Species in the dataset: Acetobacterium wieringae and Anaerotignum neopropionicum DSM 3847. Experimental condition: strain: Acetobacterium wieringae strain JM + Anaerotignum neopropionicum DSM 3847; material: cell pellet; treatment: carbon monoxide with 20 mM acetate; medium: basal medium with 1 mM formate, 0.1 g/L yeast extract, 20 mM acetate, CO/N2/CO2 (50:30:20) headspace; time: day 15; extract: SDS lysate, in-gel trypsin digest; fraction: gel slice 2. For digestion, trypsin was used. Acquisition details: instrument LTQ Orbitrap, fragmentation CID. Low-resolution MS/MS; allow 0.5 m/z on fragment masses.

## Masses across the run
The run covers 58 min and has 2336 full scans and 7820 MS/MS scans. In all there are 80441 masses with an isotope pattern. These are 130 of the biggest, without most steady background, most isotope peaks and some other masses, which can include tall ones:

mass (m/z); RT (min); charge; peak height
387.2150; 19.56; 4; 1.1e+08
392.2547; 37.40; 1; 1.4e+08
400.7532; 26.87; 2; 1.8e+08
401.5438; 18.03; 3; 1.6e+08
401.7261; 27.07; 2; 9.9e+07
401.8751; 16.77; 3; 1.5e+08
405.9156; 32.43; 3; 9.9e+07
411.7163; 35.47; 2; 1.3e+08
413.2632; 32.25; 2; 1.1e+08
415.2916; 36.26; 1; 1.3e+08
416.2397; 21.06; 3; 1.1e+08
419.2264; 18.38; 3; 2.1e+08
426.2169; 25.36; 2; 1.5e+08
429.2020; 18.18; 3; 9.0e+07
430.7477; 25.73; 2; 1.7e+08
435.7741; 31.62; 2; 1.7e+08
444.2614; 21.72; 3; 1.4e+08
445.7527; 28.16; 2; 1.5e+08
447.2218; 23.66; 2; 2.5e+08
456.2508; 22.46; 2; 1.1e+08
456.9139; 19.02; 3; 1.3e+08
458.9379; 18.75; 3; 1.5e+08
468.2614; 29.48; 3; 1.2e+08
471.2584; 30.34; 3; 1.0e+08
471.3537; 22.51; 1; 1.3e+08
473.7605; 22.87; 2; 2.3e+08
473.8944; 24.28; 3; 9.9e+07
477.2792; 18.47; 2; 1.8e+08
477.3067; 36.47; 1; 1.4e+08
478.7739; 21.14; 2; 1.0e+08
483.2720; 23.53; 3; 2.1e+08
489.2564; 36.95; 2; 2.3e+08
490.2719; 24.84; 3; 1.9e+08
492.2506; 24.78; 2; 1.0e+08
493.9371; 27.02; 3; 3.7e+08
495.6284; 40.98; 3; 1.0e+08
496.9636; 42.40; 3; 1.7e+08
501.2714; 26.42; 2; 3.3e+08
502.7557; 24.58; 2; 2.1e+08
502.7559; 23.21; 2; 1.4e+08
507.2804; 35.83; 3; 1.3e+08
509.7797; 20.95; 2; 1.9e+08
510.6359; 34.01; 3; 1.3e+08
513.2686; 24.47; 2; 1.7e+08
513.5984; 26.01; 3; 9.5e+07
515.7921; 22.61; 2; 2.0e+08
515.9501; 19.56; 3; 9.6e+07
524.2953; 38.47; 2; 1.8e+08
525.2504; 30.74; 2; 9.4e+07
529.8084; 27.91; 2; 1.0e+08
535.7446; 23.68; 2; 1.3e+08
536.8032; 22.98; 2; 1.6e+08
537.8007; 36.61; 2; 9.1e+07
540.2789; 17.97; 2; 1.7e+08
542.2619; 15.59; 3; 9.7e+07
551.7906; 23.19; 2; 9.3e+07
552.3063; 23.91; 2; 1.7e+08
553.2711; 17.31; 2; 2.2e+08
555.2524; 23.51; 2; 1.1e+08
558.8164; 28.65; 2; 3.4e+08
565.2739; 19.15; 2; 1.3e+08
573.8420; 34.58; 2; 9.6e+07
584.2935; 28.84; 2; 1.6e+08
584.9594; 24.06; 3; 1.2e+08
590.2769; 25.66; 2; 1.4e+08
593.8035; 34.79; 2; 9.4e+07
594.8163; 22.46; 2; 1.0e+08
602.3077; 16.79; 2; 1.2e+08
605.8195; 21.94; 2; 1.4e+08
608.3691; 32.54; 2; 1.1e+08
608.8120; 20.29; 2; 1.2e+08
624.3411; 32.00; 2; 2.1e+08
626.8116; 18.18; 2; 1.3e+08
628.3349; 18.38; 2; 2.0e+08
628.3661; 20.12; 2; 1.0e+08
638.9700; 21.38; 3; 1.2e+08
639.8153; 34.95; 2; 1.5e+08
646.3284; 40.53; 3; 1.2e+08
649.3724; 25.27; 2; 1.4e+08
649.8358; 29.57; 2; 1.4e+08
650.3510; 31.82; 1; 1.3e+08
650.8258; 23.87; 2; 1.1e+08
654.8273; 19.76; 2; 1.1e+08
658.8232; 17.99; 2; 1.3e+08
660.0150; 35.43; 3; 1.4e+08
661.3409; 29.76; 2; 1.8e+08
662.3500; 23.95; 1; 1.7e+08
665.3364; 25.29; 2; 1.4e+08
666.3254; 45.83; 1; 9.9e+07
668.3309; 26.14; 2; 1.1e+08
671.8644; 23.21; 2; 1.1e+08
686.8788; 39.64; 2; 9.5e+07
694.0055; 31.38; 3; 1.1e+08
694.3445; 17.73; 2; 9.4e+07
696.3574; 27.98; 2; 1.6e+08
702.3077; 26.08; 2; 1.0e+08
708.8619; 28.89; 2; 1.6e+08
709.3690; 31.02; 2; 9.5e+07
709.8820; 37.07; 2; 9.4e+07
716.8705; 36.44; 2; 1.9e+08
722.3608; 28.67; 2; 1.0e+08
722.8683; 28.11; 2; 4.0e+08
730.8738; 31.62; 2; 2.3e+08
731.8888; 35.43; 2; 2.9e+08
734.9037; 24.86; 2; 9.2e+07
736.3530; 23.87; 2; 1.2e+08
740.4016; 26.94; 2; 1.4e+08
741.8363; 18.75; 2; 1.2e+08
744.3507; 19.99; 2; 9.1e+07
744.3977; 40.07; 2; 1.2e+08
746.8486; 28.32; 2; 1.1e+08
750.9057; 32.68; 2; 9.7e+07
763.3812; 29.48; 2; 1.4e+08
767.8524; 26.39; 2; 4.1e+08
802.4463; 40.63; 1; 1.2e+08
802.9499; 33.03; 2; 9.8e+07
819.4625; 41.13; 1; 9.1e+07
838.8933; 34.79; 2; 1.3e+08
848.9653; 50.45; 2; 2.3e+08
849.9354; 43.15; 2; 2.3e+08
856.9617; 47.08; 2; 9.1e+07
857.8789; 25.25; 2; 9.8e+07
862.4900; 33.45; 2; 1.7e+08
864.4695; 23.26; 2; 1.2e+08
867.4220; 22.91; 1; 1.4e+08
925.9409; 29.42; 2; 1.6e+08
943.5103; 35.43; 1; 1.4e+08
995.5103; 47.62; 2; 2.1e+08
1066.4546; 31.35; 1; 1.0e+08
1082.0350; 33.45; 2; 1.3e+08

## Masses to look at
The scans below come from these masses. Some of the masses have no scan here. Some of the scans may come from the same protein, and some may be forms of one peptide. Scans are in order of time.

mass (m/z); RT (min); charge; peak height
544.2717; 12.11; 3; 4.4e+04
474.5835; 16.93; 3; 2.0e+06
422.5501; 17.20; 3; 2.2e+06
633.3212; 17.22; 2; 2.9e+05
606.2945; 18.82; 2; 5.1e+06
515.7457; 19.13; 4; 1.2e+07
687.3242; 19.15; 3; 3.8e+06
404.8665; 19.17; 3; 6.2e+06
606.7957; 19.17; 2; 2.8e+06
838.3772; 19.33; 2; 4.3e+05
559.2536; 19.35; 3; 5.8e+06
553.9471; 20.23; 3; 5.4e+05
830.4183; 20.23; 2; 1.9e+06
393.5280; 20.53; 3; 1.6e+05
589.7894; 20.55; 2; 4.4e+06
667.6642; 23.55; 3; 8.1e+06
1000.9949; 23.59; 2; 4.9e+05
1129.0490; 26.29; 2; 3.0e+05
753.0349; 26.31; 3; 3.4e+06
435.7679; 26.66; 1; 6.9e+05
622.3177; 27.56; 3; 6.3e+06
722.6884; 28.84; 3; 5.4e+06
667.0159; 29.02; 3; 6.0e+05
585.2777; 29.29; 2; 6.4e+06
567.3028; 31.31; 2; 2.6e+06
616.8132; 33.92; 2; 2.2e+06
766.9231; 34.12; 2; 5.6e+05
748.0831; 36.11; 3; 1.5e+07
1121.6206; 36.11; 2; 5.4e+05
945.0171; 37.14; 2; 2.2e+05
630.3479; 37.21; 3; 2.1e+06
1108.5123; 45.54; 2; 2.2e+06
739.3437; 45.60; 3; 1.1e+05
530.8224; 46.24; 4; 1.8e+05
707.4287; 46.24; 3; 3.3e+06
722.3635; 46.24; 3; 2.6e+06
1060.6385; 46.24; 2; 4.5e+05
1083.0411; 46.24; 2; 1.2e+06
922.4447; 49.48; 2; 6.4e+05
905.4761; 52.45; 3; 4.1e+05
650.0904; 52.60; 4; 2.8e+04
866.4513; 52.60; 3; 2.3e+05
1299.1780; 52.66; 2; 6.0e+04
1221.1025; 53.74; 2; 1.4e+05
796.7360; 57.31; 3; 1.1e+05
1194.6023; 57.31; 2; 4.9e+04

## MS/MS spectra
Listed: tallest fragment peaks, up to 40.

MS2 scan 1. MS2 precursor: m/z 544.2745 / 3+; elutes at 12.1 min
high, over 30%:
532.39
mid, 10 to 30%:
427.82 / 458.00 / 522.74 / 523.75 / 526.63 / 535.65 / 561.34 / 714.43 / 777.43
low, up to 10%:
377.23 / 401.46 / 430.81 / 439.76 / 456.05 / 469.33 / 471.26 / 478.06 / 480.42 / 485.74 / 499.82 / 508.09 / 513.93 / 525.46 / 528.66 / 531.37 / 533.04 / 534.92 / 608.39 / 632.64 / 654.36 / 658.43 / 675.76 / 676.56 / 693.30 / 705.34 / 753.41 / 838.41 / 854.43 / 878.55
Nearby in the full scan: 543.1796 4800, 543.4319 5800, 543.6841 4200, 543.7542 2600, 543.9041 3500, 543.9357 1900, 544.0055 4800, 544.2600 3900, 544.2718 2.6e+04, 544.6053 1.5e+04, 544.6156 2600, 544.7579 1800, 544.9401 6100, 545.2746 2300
Peak assignments:
535.65  b11++
714.43  b15++
561.34  y6
777.43  y8
427.82  b9++
658.43  y7-H2O
753.41  b8
439.76  y9++
654.36  b7
878.55  y9
854.43  b9
377.23  b8++
ID: TGHSTVAVTTDGTAQGK (90%)

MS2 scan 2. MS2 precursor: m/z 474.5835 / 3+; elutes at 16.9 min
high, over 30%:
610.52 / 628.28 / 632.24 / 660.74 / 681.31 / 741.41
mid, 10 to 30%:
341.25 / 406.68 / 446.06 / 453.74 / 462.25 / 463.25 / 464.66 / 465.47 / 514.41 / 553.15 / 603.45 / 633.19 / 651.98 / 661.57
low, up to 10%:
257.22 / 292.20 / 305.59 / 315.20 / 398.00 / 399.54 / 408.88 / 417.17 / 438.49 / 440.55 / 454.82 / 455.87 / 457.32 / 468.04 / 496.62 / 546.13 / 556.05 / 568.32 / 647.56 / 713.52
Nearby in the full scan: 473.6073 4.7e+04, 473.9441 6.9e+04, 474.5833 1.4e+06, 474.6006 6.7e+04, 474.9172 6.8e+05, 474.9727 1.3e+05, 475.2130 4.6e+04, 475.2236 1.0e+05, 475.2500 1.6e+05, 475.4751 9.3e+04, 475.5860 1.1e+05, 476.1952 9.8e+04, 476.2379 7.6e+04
Peak assignments:
628.28  b5
610.52  y5
681.31  y6
741.41  b6
341.25  y6++
514.41  b4
553.15  y4
406.68  b7++
398.00  y7++ or b7-H2O++
257.22  y2-H2O
ID: RIEDNLAGDYKK (99%)

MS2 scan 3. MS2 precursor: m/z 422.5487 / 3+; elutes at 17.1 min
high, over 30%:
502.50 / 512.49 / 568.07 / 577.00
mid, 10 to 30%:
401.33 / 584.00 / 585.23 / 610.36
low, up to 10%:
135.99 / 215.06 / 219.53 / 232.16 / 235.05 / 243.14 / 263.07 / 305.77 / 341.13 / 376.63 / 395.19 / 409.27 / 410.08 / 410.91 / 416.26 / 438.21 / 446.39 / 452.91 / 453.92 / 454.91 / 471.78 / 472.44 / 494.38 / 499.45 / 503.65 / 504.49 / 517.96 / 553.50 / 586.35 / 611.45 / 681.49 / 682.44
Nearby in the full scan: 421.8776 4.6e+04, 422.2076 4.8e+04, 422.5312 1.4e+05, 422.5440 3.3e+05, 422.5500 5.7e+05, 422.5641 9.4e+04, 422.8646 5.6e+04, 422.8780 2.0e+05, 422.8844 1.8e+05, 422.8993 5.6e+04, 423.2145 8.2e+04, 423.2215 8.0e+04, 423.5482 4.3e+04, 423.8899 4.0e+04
Peak assignments:
512.49  y9++
577.00  y10++
568.07  y10-H2O++
610.36  y5
215.06  a2
243.14  b2
681.49  y6
305.77  y5++
454.91  y8++
135.99  imm. Y
611.45  y5 isotope
438.21  y3
682.44  y6 isotope
ID: IEDNLAGDYKK (99%)

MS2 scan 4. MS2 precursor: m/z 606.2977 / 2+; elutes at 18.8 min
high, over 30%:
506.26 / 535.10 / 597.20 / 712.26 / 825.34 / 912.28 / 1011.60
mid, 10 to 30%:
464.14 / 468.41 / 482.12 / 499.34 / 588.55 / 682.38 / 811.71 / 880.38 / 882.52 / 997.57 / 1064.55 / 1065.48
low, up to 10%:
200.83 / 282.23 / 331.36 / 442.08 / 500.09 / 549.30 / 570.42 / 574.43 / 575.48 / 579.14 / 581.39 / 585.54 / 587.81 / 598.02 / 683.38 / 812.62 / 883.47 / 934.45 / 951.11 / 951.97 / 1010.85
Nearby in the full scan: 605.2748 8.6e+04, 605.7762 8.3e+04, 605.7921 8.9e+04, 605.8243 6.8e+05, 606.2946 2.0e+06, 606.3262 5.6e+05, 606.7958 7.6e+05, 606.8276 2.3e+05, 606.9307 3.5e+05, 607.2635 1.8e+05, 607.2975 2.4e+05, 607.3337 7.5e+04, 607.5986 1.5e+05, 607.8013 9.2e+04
Peak assignments:
912.28  y8
597.20  y5
712.26  y6
1011.60  y9
825.34  y7
506.26  y9++
464.14  y4-H2O
482.12  y4
1065.48  b10
282.23  b3-H2O
579.14  y5-H2O
598.02  y5 isotope
ID: VTVSIDDM[+15.9949]STK (99%)

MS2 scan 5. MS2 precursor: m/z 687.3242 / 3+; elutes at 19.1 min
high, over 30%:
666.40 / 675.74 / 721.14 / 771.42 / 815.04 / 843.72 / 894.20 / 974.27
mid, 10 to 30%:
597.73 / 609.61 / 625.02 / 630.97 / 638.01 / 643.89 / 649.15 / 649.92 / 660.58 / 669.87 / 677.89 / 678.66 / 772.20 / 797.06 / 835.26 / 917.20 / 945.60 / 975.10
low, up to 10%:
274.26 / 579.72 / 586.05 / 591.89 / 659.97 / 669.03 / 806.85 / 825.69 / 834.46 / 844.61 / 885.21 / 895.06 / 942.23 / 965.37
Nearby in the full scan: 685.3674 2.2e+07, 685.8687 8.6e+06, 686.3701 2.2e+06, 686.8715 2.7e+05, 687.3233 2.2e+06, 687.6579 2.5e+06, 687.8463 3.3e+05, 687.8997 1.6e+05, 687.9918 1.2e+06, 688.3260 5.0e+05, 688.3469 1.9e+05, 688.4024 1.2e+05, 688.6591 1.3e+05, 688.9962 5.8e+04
Peak assignments:
843.72  y16++
974.27  y19++
721.14  y13++
771.42  y14++
815.04  y15++
894.20  b18++
630.97  y18+++
945.60  y18++
649.92  y19+++
917.20  y17++
638.01  b14++
274.26  y2
834.46  y16-H2O++
ID: IGGM[+15.9949]GSTGSSTANHVHFEVR (99%)

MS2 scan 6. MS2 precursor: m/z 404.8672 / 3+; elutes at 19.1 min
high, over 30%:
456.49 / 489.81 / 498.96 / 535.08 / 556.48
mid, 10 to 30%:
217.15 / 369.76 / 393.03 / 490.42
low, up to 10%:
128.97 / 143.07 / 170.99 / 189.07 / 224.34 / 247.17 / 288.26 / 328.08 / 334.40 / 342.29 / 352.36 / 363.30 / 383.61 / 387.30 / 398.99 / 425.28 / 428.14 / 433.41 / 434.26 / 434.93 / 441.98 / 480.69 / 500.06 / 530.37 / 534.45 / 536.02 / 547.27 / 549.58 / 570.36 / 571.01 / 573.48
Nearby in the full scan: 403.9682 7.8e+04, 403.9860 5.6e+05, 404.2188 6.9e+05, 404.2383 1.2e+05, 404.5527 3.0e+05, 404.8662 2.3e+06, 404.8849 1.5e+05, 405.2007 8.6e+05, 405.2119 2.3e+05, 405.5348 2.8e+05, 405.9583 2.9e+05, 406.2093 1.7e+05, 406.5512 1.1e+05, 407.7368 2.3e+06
Peak assignments:
498.96  y8++
489.81  y8-H2O++
556.48  y9++
369.76  y6++
217.15  b2
398.99  prec-H2O+++
530.37  y4
434.26  y7++
189.07  a2
328.08  b3-H2O
342.29  b6++
288.26  y2
ID: TDEEAHELLR (99%)

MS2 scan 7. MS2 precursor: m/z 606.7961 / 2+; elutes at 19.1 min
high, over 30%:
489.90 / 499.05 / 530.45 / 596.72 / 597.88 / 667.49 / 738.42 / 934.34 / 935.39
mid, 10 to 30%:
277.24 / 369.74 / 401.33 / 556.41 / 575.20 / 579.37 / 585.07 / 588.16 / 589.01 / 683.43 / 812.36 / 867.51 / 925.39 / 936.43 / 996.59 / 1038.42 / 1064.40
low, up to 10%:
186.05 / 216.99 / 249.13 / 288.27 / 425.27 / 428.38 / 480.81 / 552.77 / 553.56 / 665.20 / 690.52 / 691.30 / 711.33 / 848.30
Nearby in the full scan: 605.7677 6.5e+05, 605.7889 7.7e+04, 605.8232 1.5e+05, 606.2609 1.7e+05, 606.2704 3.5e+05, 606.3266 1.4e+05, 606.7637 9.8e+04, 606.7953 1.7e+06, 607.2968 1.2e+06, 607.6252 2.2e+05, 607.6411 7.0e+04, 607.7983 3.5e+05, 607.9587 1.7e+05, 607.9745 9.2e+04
The same neutral mass as scan 6, at another charge and at about the same time. The peaks in common include scan 6's b2, y2, y4, y6++, y8++ and y9++.
Peak assignments:
597.88  prec-H2O++
489.90  y8-H2O++
667.49  y5
499.05  y8++
738.42  y6
530.45  y4
867.51  y7
1038.42  b9
401.33  y3
556.41  y9++
812.36  b7
996.59  y8
925.39  b8
683.43  b6
369.74  y6++
288.27  y2
425.27  y7-H2O++
216.99  b2
ID: TDEEAHELLR (99%)

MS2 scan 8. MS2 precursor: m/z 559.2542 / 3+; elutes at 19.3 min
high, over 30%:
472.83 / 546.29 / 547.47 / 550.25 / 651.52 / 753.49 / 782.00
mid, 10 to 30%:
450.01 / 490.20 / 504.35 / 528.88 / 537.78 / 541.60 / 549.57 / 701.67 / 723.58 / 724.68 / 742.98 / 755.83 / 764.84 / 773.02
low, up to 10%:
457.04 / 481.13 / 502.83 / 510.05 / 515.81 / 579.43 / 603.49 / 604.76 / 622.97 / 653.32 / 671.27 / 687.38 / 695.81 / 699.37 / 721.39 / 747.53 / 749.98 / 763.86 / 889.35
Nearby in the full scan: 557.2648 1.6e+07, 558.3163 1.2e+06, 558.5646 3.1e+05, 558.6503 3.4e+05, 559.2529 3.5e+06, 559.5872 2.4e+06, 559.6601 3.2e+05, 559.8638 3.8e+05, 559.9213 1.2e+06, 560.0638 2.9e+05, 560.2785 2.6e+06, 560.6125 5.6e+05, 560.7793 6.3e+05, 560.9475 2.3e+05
Against scan 5, this peptide measures about 384.21 Da lighter. Moved by the same mass, divided by the ion's charge: scan 5's y13++ to 528.88 (y10++ here), y14++ to 579.43 (y11++ here), y15++ to 622.97 (y12++ here), y16++ to 651.52 (y13++ here), y18++ to 753.49 (y15++ here).
Peak assignments:
782.00  y16++
651.52  y13++
753.49  y15++
773.02  y16-H2O++
755.83  b16++
528.88  y10++
622.97  y12++
653.32  y5
687.38  b15++
579.43  y11++
457.04  y8++
ID: IGGM[+15.9949]GSTGSSTANHVHF (99%)

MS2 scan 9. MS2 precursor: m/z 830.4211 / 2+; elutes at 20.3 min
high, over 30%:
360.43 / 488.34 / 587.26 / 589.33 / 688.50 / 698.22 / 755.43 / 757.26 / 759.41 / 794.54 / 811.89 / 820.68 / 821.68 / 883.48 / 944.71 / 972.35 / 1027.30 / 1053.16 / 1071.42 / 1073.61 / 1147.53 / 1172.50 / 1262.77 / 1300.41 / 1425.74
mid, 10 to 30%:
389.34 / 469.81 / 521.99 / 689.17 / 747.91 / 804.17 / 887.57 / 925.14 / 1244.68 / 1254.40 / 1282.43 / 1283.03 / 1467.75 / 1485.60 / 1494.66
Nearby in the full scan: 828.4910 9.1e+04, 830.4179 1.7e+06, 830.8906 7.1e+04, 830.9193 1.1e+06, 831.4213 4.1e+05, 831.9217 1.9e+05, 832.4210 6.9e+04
Peak assignments:
688.50  y6
1071.42  b11
589.33  y5
755.43  b8-H2O
759.41  y7
1172.50  y11 or b12
1073.61  y10
488.34  y4 or b5
821.68  prec-H2O++
587.26  b6
698.22  b7-H2O
972.35  b10
883.48  b9-H2O
944.71  y9
360.43  y3
887.57  y8
1485.60  b15 or y14
1467.75  b15-H2O or y14-H2O
389.34  b4
ID: SSVDVVEGQAVTQGQR (99%)

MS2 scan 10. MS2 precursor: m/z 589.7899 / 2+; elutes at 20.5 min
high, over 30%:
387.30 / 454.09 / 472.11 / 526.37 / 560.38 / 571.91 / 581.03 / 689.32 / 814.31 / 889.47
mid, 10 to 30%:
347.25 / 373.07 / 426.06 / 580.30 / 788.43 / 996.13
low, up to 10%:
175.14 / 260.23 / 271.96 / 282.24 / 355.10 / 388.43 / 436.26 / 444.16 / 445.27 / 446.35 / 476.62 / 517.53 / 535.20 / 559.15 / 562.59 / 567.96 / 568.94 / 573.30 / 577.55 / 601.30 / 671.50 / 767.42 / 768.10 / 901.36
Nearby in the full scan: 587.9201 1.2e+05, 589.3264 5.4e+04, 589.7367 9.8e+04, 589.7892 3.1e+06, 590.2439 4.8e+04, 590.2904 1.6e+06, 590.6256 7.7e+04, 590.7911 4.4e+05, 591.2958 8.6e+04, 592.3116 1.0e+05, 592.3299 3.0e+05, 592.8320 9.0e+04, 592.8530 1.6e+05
Peak assignments:
689.32  y6
472.11  b4-H2O
814.31  b7-H2O
560.38  y5
581.03  prec-H2O++
889.47  y8
347.25  y3
788.43  y7
373.07  b3-H2O
446.35  y4
671.50  y6-H2O
601.30  b5-H2O
901.36  b8-H2O
436.26  y8-H2O++
260.23  y2
ID: EC[+57.0215]TVENVSLK (99%)

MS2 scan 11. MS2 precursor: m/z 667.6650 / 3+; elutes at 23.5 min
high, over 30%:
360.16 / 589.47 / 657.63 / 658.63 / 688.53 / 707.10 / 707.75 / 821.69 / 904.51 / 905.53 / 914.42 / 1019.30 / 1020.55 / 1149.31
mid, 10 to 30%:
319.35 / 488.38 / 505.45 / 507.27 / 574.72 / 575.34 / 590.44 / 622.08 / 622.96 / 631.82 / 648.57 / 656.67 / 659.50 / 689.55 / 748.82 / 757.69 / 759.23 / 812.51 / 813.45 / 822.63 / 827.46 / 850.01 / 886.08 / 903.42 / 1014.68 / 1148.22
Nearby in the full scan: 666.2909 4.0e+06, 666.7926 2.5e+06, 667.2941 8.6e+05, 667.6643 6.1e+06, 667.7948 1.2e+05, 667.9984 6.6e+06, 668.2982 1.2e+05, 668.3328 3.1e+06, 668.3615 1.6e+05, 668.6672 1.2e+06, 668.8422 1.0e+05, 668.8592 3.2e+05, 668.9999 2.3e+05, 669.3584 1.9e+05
Against scan 9, this peptide measures about 341.15 Da heavier. The peaks in common include that scan's y3, y5, y6 and y7.
Peak assignments:
821.69  b16++
914.42  b18++
688.53  y6
589.47  y5
360.16  y3
657.63  b13++
707.10  b14++
759.23  y7
648.57  b13-H2O++
757.69  b15++
590.44  y5 isotope
622.08  b12++
850.01  b17++
488.38  y4
689.55  y6 isotope
ID: GHFSSVDVVEGQAVTQGQR (90%)

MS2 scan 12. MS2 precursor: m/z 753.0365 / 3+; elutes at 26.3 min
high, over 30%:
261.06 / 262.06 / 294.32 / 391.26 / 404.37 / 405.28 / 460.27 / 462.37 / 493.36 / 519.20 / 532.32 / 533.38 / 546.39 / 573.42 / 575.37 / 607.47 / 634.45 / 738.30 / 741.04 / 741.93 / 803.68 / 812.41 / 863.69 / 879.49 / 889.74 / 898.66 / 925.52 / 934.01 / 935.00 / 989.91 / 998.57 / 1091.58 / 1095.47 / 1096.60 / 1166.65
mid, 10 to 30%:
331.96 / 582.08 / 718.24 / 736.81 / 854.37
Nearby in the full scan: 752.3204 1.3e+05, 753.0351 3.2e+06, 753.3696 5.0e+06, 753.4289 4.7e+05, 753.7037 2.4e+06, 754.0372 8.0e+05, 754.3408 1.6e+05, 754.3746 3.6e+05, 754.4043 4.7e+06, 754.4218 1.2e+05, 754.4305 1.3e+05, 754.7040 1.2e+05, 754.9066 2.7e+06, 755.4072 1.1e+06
Peak assignments:
634.45  y6
812.41  b15++
1095.47  y10
998.57  b19++
879.49  y8
898.66  b17++
934.01  b18++
533.38  y5
1166.65  y11
1091.58  b10
391.26  y3
546.39  b10++
1096.60  y10 isotope
462.37  y4
854.37  b16-H2O++ or b16-NH3++
718.24  y14++
582.08  b11++
ID: LEHTINNLGVASENMTAAESR (99%)

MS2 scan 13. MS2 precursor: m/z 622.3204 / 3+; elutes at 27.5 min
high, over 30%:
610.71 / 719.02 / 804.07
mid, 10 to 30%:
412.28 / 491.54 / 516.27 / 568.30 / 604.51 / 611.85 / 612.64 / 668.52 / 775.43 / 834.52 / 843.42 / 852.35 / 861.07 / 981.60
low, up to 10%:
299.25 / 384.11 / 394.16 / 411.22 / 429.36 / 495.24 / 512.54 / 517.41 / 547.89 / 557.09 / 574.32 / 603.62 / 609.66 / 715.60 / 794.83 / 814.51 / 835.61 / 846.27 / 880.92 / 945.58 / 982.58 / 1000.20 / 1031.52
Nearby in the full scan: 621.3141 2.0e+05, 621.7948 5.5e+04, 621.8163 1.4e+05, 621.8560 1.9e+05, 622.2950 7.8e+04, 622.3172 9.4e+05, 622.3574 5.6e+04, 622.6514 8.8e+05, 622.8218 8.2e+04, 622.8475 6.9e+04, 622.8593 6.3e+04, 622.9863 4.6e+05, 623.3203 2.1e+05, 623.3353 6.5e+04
Peak assignments:
719.02  y13++
804.07  y15++
861.07  y16++
668.52  y12++
775.43  y14++
412.28  b5-NH3 or y7++
547.89  y10++
411.22  b5-H2O
429.36  b5
299.25  b4-NH3
ID: SGNGLTLQVGDTADKFNK (90%)

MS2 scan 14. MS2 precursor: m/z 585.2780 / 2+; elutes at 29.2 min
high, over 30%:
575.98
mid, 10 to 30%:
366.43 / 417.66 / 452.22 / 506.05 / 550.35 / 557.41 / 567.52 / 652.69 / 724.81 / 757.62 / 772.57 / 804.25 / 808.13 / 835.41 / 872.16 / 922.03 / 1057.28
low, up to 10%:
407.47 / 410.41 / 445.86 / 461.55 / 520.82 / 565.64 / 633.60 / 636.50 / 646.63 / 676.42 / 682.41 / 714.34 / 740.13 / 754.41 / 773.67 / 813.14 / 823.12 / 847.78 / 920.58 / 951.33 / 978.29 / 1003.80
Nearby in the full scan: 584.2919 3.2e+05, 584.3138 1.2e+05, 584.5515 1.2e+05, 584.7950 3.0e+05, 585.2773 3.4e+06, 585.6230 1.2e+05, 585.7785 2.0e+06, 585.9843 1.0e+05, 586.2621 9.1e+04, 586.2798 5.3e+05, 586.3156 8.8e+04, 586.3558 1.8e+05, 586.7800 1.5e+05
Peak assignments: nothing assigned
ID: not identified

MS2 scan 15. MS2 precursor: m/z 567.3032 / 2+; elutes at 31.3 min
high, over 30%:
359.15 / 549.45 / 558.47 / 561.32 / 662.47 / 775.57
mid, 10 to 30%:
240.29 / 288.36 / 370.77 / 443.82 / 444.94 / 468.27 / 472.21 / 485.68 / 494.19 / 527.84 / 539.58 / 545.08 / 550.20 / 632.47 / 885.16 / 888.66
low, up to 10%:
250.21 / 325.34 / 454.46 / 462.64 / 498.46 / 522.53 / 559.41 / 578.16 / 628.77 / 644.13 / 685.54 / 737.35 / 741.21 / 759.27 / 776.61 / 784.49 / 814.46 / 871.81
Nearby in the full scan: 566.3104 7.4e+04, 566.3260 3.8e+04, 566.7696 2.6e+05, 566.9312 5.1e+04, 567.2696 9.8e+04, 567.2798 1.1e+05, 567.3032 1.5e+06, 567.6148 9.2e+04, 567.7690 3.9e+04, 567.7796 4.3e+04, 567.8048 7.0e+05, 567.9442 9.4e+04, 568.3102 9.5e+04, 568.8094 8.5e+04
Peak assignments:
662.47  y6
558.47  prec-H2O++
775.57  y7
359.15  b3
561.32  y5
888.66  y8
288.36  y2
454.46  b4-H2O
776.61  y7 isotope
ID: MNLLTGSEIR (99%)

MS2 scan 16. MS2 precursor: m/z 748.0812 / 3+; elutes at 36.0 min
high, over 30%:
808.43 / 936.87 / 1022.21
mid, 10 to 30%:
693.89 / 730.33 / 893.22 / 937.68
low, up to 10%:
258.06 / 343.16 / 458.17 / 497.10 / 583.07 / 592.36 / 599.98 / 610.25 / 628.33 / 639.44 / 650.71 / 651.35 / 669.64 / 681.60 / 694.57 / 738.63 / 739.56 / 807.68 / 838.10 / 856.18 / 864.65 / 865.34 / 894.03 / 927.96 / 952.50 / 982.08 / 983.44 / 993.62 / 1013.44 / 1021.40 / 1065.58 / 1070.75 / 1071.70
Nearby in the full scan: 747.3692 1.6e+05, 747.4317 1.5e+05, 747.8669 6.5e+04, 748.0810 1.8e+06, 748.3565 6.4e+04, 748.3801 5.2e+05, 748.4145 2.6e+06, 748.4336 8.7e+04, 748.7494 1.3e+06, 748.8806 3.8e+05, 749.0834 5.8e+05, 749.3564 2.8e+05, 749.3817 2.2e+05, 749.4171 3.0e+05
Peak assignments:
936.87  y19++
808.43  y16++
893.22  y18++
693.89  y14++
1021.40  y21++
864.65  y17++
258.06  b3
458.17  b5
628.33  b7
599.98  y12++
610.25  b7-H2O
343.16  a4
ID: SLGISGIDISTQPGASAAIDKIK (90%)

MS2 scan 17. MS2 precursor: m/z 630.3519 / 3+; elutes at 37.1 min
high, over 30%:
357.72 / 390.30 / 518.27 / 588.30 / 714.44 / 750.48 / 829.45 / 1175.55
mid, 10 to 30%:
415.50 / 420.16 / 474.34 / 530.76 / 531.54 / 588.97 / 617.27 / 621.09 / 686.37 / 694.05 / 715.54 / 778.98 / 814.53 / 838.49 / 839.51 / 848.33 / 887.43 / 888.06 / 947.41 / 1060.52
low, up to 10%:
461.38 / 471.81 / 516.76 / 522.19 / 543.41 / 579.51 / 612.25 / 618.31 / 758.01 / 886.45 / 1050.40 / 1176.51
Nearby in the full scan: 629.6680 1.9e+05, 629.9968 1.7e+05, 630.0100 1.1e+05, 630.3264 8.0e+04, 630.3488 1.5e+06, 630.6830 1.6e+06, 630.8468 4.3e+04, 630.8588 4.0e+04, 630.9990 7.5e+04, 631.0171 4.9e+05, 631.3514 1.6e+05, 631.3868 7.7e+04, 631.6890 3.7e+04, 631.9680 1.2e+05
Peak assignments:
714.44  y8
518.27  y6
588.30  b11++
357.72  y8++
829.45  y9
750.48  b15++
390.30  y4
1175.55  b11
530.76  b10++
947.41  b9
686.37  b13++
848.33  b8
1060.52  b10
715.54  y8 isotope
474.34  b9++
694.05  y14-H2O++
415.50  y9++
778.98  b16++ or y16-H2O++
814.53  b17++
617.27  y7
461.38  y5
1176.51  b11 isotope
579.51  b11-H2O++
471.81  y10++
ID: ANELGHIIVLDPVGAGASR (90%)

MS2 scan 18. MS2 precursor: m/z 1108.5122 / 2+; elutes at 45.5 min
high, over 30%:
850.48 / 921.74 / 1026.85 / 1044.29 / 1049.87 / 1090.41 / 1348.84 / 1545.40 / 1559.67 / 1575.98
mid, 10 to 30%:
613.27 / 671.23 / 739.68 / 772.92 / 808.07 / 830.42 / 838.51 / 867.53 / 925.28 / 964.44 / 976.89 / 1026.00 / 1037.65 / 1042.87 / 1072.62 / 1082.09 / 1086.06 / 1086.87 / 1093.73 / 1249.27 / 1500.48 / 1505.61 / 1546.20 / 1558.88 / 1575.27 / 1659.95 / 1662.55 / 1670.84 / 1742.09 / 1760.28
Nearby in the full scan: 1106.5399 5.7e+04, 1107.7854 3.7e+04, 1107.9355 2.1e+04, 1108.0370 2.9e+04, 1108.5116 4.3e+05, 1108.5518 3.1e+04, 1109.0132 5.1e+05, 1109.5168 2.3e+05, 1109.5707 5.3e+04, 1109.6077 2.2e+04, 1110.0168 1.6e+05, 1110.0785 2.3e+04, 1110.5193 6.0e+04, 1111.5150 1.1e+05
Peak assignments:
1348.84  b12
1575.98  b14
1559.67  y14
850.48  b8-NH3 or y8-H2O
1670.84  y15-NH3
1558.88  b14-NH3
867.53  b8
ID: VNDEAQPIGNYFNISTGDYV (90%)

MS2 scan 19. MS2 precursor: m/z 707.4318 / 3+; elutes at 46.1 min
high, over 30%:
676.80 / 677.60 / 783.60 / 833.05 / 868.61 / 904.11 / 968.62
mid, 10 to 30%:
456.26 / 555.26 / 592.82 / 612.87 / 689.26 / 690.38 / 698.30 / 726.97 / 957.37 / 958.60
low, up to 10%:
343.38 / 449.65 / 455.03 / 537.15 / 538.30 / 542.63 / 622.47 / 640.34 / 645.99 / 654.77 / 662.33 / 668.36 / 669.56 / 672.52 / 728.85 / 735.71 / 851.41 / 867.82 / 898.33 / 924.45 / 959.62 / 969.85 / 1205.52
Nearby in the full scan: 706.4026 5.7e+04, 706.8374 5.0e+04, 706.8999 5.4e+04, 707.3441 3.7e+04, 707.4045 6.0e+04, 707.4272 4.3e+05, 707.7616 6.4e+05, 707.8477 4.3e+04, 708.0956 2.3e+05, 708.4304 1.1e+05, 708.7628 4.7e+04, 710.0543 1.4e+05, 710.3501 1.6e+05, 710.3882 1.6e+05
Peak assignments:
783.60  y15++
833.05  y16++
968.62  y19++
868.61  y17++
904.11  y18++
726.97  y14++
555.26  b6
612.87  y12++
456.26  b5
924.45  y9-NH3
537.15  b6-H2O
668.36  b7
ID: ALEAAVIDLGIIAGQKPVITK (90%)

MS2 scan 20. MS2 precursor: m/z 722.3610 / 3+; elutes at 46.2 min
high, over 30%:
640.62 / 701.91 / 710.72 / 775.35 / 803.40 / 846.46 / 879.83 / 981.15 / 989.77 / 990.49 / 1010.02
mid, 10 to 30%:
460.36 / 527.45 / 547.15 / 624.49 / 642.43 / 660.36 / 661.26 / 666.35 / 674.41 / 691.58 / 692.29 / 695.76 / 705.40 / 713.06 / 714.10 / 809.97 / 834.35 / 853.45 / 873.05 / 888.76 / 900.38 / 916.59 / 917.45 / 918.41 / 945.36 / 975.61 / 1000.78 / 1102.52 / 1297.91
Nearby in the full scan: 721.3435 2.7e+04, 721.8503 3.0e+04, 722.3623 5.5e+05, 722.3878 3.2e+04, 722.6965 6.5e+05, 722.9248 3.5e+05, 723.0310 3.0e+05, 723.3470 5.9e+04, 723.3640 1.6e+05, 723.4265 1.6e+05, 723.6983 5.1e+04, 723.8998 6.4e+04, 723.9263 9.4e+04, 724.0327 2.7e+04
Peak assignments:
989.77  y20++
1010.02  b21++
775.35  y7
846.46  y8
701.91  y14++
879.83  b19-H2O++
853.45  b18++
695.76  b15++
900.38  y9-NH3
547.15  y5
917.45  y9
661.26  y6
660.36  b14++
945.36  b20++
834.35  b9
666.35  y13++
460.36  y4
809.97  b17++
873.05  y18++
692.29  b7
888.76  b19++
ID: SVSFTAVAADLDAAANNSALEK (99%)

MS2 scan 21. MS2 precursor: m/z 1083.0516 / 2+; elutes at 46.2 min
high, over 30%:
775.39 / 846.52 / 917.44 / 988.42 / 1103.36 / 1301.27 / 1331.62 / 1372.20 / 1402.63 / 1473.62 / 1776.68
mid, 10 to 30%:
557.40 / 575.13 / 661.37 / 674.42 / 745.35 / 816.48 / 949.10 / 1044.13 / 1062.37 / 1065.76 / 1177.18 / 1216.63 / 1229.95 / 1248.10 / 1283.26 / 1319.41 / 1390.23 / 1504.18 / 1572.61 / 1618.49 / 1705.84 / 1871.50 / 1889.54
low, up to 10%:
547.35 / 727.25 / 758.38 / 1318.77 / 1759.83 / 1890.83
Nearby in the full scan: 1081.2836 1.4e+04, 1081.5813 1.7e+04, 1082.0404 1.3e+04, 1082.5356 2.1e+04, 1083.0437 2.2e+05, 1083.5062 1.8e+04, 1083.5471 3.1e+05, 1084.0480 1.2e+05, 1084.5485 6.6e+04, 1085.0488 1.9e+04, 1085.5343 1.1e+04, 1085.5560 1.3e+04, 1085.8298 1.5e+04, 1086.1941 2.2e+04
Same neutral mass as scan 20, at another charge and at about the same time. Recurring here: scan 20's y5, y6, y7, y8 and y9.
Peak assignments:
846.52  y8
917.44  y9
775.39  y7
1473.62  y15
1331.62  y13
1103.36  y11
988.42  y10
1776.68  b19
1402.63  y14
1319.41  b14
1177.18  b12
745.35  b8-H2O
1889.54  b20
1062.37  b11
661.37  y6
1572.61  y16
949.10  b10
1705.84  b18
1618.49  b17
1216.63  y12
575.13  b6-H2O
547.35  y5
ID: SVSFTAVAADLDAAANNSALEK (90%)

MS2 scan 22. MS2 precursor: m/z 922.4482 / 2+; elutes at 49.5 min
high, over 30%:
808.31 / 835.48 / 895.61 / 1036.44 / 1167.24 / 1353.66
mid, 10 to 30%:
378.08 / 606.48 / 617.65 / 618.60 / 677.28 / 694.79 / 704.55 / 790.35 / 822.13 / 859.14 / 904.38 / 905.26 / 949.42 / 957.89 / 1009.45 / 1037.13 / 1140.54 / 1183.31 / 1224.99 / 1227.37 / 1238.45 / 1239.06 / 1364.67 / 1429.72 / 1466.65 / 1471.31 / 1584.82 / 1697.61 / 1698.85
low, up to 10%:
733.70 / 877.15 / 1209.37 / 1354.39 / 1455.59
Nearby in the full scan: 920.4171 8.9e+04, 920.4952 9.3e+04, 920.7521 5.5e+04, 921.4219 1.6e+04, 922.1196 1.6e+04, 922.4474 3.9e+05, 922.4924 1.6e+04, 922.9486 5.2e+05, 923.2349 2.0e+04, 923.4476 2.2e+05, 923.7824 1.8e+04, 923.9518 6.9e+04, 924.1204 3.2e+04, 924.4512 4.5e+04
Peak assignments:
1036.44  y9
1167.24  y10
1353.66  y12
808.31  b7
895.61  b8
835.48  y7
1238.45  y11
1697.61  b15
378.08  b3
704.55  y6
949.42  y8
677.28  b6
1471.31  b13
1466.65  y13
1140.54  b10
790.35  b7-H2O or y14++
1584.82  b14
1227.37  b11
1009.45  b9
606.48  b5
1209.37  b11-H2O
733.70  y13++
ID: TYIIDAMSNMSDEILK (99%)

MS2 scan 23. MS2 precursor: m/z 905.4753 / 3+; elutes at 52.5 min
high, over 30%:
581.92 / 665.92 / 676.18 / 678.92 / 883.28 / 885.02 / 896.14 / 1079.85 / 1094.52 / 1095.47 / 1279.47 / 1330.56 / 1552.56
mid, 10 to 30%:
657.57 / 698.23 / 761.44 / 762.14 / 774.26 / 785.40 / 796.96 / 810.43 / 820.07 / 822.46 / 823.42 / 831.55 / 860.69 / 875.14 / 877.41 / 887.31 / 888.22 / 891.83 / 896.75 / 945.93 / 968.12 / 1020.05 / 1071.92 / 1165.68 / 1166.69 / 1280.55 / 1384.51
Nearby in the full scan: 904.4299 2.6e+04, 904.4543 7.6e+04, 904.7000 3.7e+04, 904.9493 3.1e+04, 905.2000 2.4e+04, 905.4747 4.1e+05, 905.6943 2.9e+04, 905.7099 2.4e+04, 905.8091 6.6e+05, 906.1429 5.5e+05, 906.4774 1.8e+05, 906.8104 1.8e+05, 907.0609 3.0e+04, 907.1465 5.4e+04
Peak assignments:
1330.56  y12
665.92  y12++
676.18  y6
1552.56  b16
581.92  y10++
1020.05  b20++
1384.51  b14
ID: LTAQPDIISFAGGLPAPELFPVEGM[+15.9949]K (60%)

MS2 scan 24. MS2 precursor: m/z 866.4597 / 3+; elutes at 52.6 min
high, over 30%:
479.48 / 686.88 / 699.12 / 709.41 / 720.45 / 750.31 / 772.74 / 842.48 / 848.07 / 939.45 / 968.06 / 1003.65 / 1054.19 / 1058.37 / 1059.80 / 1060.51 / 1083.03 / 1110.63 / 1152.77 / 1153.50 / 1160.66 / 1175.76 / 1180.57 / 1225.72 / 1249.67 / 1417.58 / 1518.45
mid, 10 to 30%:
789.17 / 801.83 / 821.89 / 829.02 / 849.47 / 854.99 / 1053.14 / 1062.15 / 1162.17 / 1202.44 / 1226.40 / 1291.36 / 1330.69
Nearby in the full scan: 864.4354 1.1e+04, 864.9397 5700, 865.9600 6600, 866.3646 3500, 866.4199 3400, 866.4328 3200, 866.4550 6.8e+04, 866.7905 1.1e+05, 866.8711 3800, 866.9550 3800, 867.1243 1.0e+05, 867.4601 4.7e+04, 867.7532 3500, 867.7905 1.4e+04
Peak assignments:
720.45  y7
939.45  b17++
1417.58  b13
1180.57  y11
1059.80  b20++
1003.65  b19++
1152.77  b22++
968.06  b18++
1249.67  y23++
842.48  b8
709.41  b13++
479.48  y4
772.74  y14++
699.12  y13++
829.02  y15++
1330.69  b12
1226.40  b23++
801.83  b15++
ID: VFLNPGDVVLM[+15.9949]ESPSYLGAINAFK (90%)

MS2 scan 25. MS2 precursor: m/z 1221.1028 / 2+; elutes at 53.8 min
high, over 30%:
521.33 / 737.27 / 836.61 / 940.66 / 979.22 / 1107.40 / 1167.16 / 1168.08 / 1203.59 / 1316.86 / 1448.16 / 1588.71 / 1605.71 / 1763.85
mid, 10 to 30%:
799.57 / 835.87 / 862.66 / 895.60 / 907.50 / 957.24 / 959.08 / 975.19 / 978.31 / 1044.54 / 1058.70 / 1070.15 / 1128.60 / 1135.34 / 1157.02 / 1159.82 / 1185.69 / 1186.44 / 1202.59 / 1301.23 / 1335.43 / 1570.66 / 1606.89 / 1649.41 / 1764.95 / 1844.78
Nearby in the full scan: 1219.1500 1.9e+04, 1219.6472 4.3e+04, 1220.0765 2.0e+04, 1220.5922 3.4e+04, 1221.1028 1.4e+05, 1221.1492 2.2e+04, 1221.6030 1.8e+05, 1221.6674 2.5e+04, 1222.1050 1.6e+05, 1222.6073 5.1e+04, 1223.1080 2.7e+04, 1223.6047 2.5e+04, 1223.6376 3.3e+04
Peak assignments:
1203.59  b12-H2O or y12-NH3
1107.40  y11
521.33  y5
1763.85  y17
737.27  y7
836.61  y8
1605.71  b16
1202.59  y12-H2O
978.31  y10
1606.89  b16 isotope
907.50  y9
1844.78  y18-H2O
1764.95  y17 isotope
ID: GTSIGYVDSLEVLEAAVSETSADK (90%)

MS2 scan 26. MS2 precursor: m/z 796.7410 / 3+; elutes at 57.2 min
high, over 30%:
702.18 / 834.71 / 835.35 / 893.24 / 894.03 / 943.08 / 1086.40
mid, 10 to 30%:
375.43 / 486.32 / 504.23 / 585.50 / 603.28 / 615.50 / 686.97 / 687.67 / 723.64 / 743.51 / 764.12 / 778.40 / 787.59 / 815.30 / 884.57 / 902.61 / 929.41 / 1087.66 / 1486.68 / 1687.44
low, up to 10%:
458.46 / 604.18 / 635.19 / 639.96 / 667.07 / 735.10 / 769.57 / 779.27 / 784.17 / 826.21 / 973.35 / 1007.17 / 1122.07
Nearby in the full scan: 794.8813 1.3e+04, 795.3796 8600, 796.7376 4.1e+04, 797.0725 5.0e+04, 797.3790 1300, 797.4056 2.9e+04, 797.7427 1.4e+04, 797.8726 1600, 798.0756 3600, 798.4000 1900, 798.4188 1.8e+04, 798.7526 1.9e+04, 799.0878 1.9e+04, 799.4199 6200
Peak assignments:
893.24  b18++
943.08  b19++
834.71  b17-H2O++ or y16-H2O++
1086.40  b11 or y10
702.18  y6 or b7
603.28  y5
375.43  y3
504.23  y4
815.30  b8 or y7
778.40  b16-H2O++ or y15-H2O++
787.59  y15++ or b16++
687.67  b14++
902.61  y8
486.32  y4-H2O
884.57  b18-H2O++ or y8-H2O
1486.68  b15 or y14
604.18  y5 isotope
973.35  b10
ID: SGDAQDQLSAISEALSLVVENNK (90%)

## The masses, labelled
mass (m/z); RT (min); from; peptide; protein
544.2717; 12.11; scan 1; TGHSTVAVTTDGTAQGK; guaB
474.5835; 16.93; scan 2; RIEDNLAGDYKK; Methyl-accepting chemotaxis protein (A0A5D0WXC3)
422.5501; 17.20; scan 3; IEDNLAGDYKK; Methyl-accepting chemotaxis protein (A0A5D0WXC3)
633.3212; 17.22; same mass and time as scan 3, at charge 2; IEDNLAGDYKK; Methyl-accepting chemotaxis protein (A0A5D0WXC3)
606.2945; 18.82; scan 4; VTVSIDDM[+15.9949]STK; hag
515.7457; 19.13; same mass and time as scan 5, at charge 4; IGGM[+15.9949]GSTGSSTANHVHFEVR; Murein hydrolase activator EnvC (A0A1F2PFL5)
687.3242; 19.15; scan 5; IGGM[+15.9949]GSTGSSTANHVHFEVR; Murein hydrolase activator EnvC (A0A1F2PFL5)
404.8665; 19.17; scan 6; TDEEAHELLR; rplE
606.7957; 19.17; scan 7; TDEEAHELLR; rplE
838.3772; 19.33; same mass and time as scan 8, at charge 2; IGGM[+15.9949]GSTGSSTANHVHF; Murein hydrolase activator EnvC (A0A1F2PFL5)
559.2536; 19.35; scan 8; IGGM[+15.9949]GSTGSSTANHVHF; Murein hydrolase activator EnvC (A0A1F2PFL5)
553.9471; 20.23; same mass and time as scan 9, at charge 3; SSVDVVEGQAVTQGQR; Murein hydrolase activator EnvC (A0A1F2PFL5)
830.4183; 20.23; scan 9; SSVDVVEGQAVTQGQR; Murein hydrolase activator EnvC (A0A1F2PFL5)
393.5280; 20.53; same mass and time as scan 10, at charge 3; EC[+57.0215]TVENVSLK; guaB
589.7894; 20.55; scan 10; EC[+57.0215]TVENVSLK; guaB
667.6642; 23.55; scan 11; GHFSSVDVVEGQAVTQGQR; Murein hydrolase activator EnvC (A0A1F2PFL5)
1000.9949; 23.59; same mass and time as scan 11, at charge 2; GHFSSVDVVEGQAVTQGQR; Murein hydrolase activator EnvC (A0A1F2PFL5)
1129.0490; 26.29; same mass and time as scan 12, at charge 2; LEHTINNLGVASENMTAAESR; hag
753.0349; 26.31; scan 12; LEHTINNLGVASENMTAAESR; hag
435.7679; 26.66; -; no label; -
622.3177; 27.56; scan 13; SGNGLTLQVGDTADKFNK; hag
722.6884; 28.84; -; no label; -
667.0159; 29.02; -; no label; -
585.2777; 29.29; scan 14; no label; -
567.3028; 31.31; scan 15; MNLLTGSEIR; 2-aminoadipate transaminase (A0A136WI92)
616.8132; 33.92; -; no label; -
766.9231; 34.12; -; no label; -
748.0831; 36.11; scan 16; SLGISGIDISTQPGASAAIDKIK; hag
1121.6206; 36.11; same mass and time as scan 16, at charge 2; SLGISGIDISTQPGASAAIDKIK; hag
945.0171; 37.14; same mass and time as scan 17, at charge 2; ANELGHIIVLDPVGAGASR; thiM
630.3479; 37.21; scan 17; ANELGHIIVLDPVGAGASR; thiM
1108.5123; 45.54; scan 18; VNDEAQPIGNYFNISTGDYV; Murein hydrolase activator EnvC (A0A1F2PFL5)
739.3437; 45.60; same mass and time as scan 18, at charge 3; VNDEAQPIGNYFNISTGDYV; Murein hydrolase activator EnvC (A0A1F2PFL5)
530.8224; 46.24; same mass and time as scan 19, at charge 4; ALEAAVIDLGIIAGQKPVITK; rplE
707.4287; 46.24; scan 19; ALEAAVIDLGIIAGQKPVITK; rplE
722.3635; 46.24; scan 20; SVSFTAVAADLDAAANNSALEK; hag
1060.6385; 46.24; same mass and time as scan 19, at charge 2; ALEAAVIDLGIIAGQKPVITK; rplE
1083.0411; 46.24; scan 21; SVSFTAVAADLDAAANNSALEK; hag
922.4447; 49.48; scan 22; TYIIDAMSNMSDEILK; thiM
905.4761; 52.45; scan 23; LTAQPDIISFAGGLPAPELFPVEGM[+15.9949]K (uncertain); 2-aminoadipate transaminase (A0A136WI92), if the peptide is right
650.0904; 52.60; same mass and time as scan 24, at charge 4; VFLNPGDVVLM[+15.9949]ESPSYLGAINAFK; 2-aminoadipate transaminase (A0A136WI92)
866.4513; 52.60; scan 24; VFLNPGDVVLM[+15.9949]ESPSYLGAINAFK; 2-aminoadipate transaminase (A0A136WI92)
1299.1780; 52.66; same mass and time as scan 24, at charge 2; VFLNPGDVVLM[+15.9949]ESPSYLGAINAFK; 2-aminoadipate transaminase (A0A136WI92)
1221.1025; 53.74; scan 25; GTSIGYVDSLEVLEAAVSETSADK; Murein hydrolase activator EnvC (A0A1F2PFL5)
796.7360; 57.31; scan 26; SGDAQDQLSAISEALSLVVENNK; Methyl-accepting chemotaxis protein (A0A5D0WXC3)
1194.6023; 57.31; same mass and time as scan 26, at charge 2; SGDAQDQLSAISEALSLVVENNK; Methyl-accepting chemotaxis protein (A0A5D0WXC3)

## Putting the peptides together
- Scans 1 and 10: 2 peptides of Inosine-5'-monophosphate dehydrogenase (guaB, A0A136WHR1, Anaerotignum neopropionicum). These scans cover residues 25-34 and 126-142 of its 501 residues.
- Scans 2, 3 and 26: 3 peptides of Methyl-accepting chemotaxis protein (FXB42_02105, A0A5D0WXC3, Acetobacterium wieringae). These scans cover residues 95-117 and 178-189 of its 776 residues.
- Scans 4, 12, 13, 16, 20 and 21: 5 peptides of Flagellin (hag, A0A136WFM5, Anaerotignum neopropionicum). These scans cover residues 208-229, 390-441 and 461-481 of its 523 residues.
- Scans 5, 8, 9, 11, 18 and 25: 6 peptides of Murein hydrolase activator EnvC (envC_1, A0A1F2PFL5, Acetobacterium wieringae). These scans cover residues 86-109 and 390-448 of its 448 residues.
- Scans 6, 7 and 19: 2 peptides of Large ribosomal subunit protein uL5 (rplE, A0A1F2PKA6, Acetobacterium wieringae). These scans cover residues 49-69 and 162-171 of its 180 residues.
- Scans 15 and 24: 2 peptides of 2-aminoadipate transaminase (lysN_3, A0A136WI92, Anaerotignum neopropionicum). These scans cover residues 8-17 and 110-133 of its 394 residues. Scan 23 may belong here too.
- Scans 17 and 22: 2 peptides of Hydroxyethylthiazole kinase (thiM, A0A136WI48, Anaerotignum neopropionicum). These scans cover residues 80-98 and 252-267 of its 275 residues.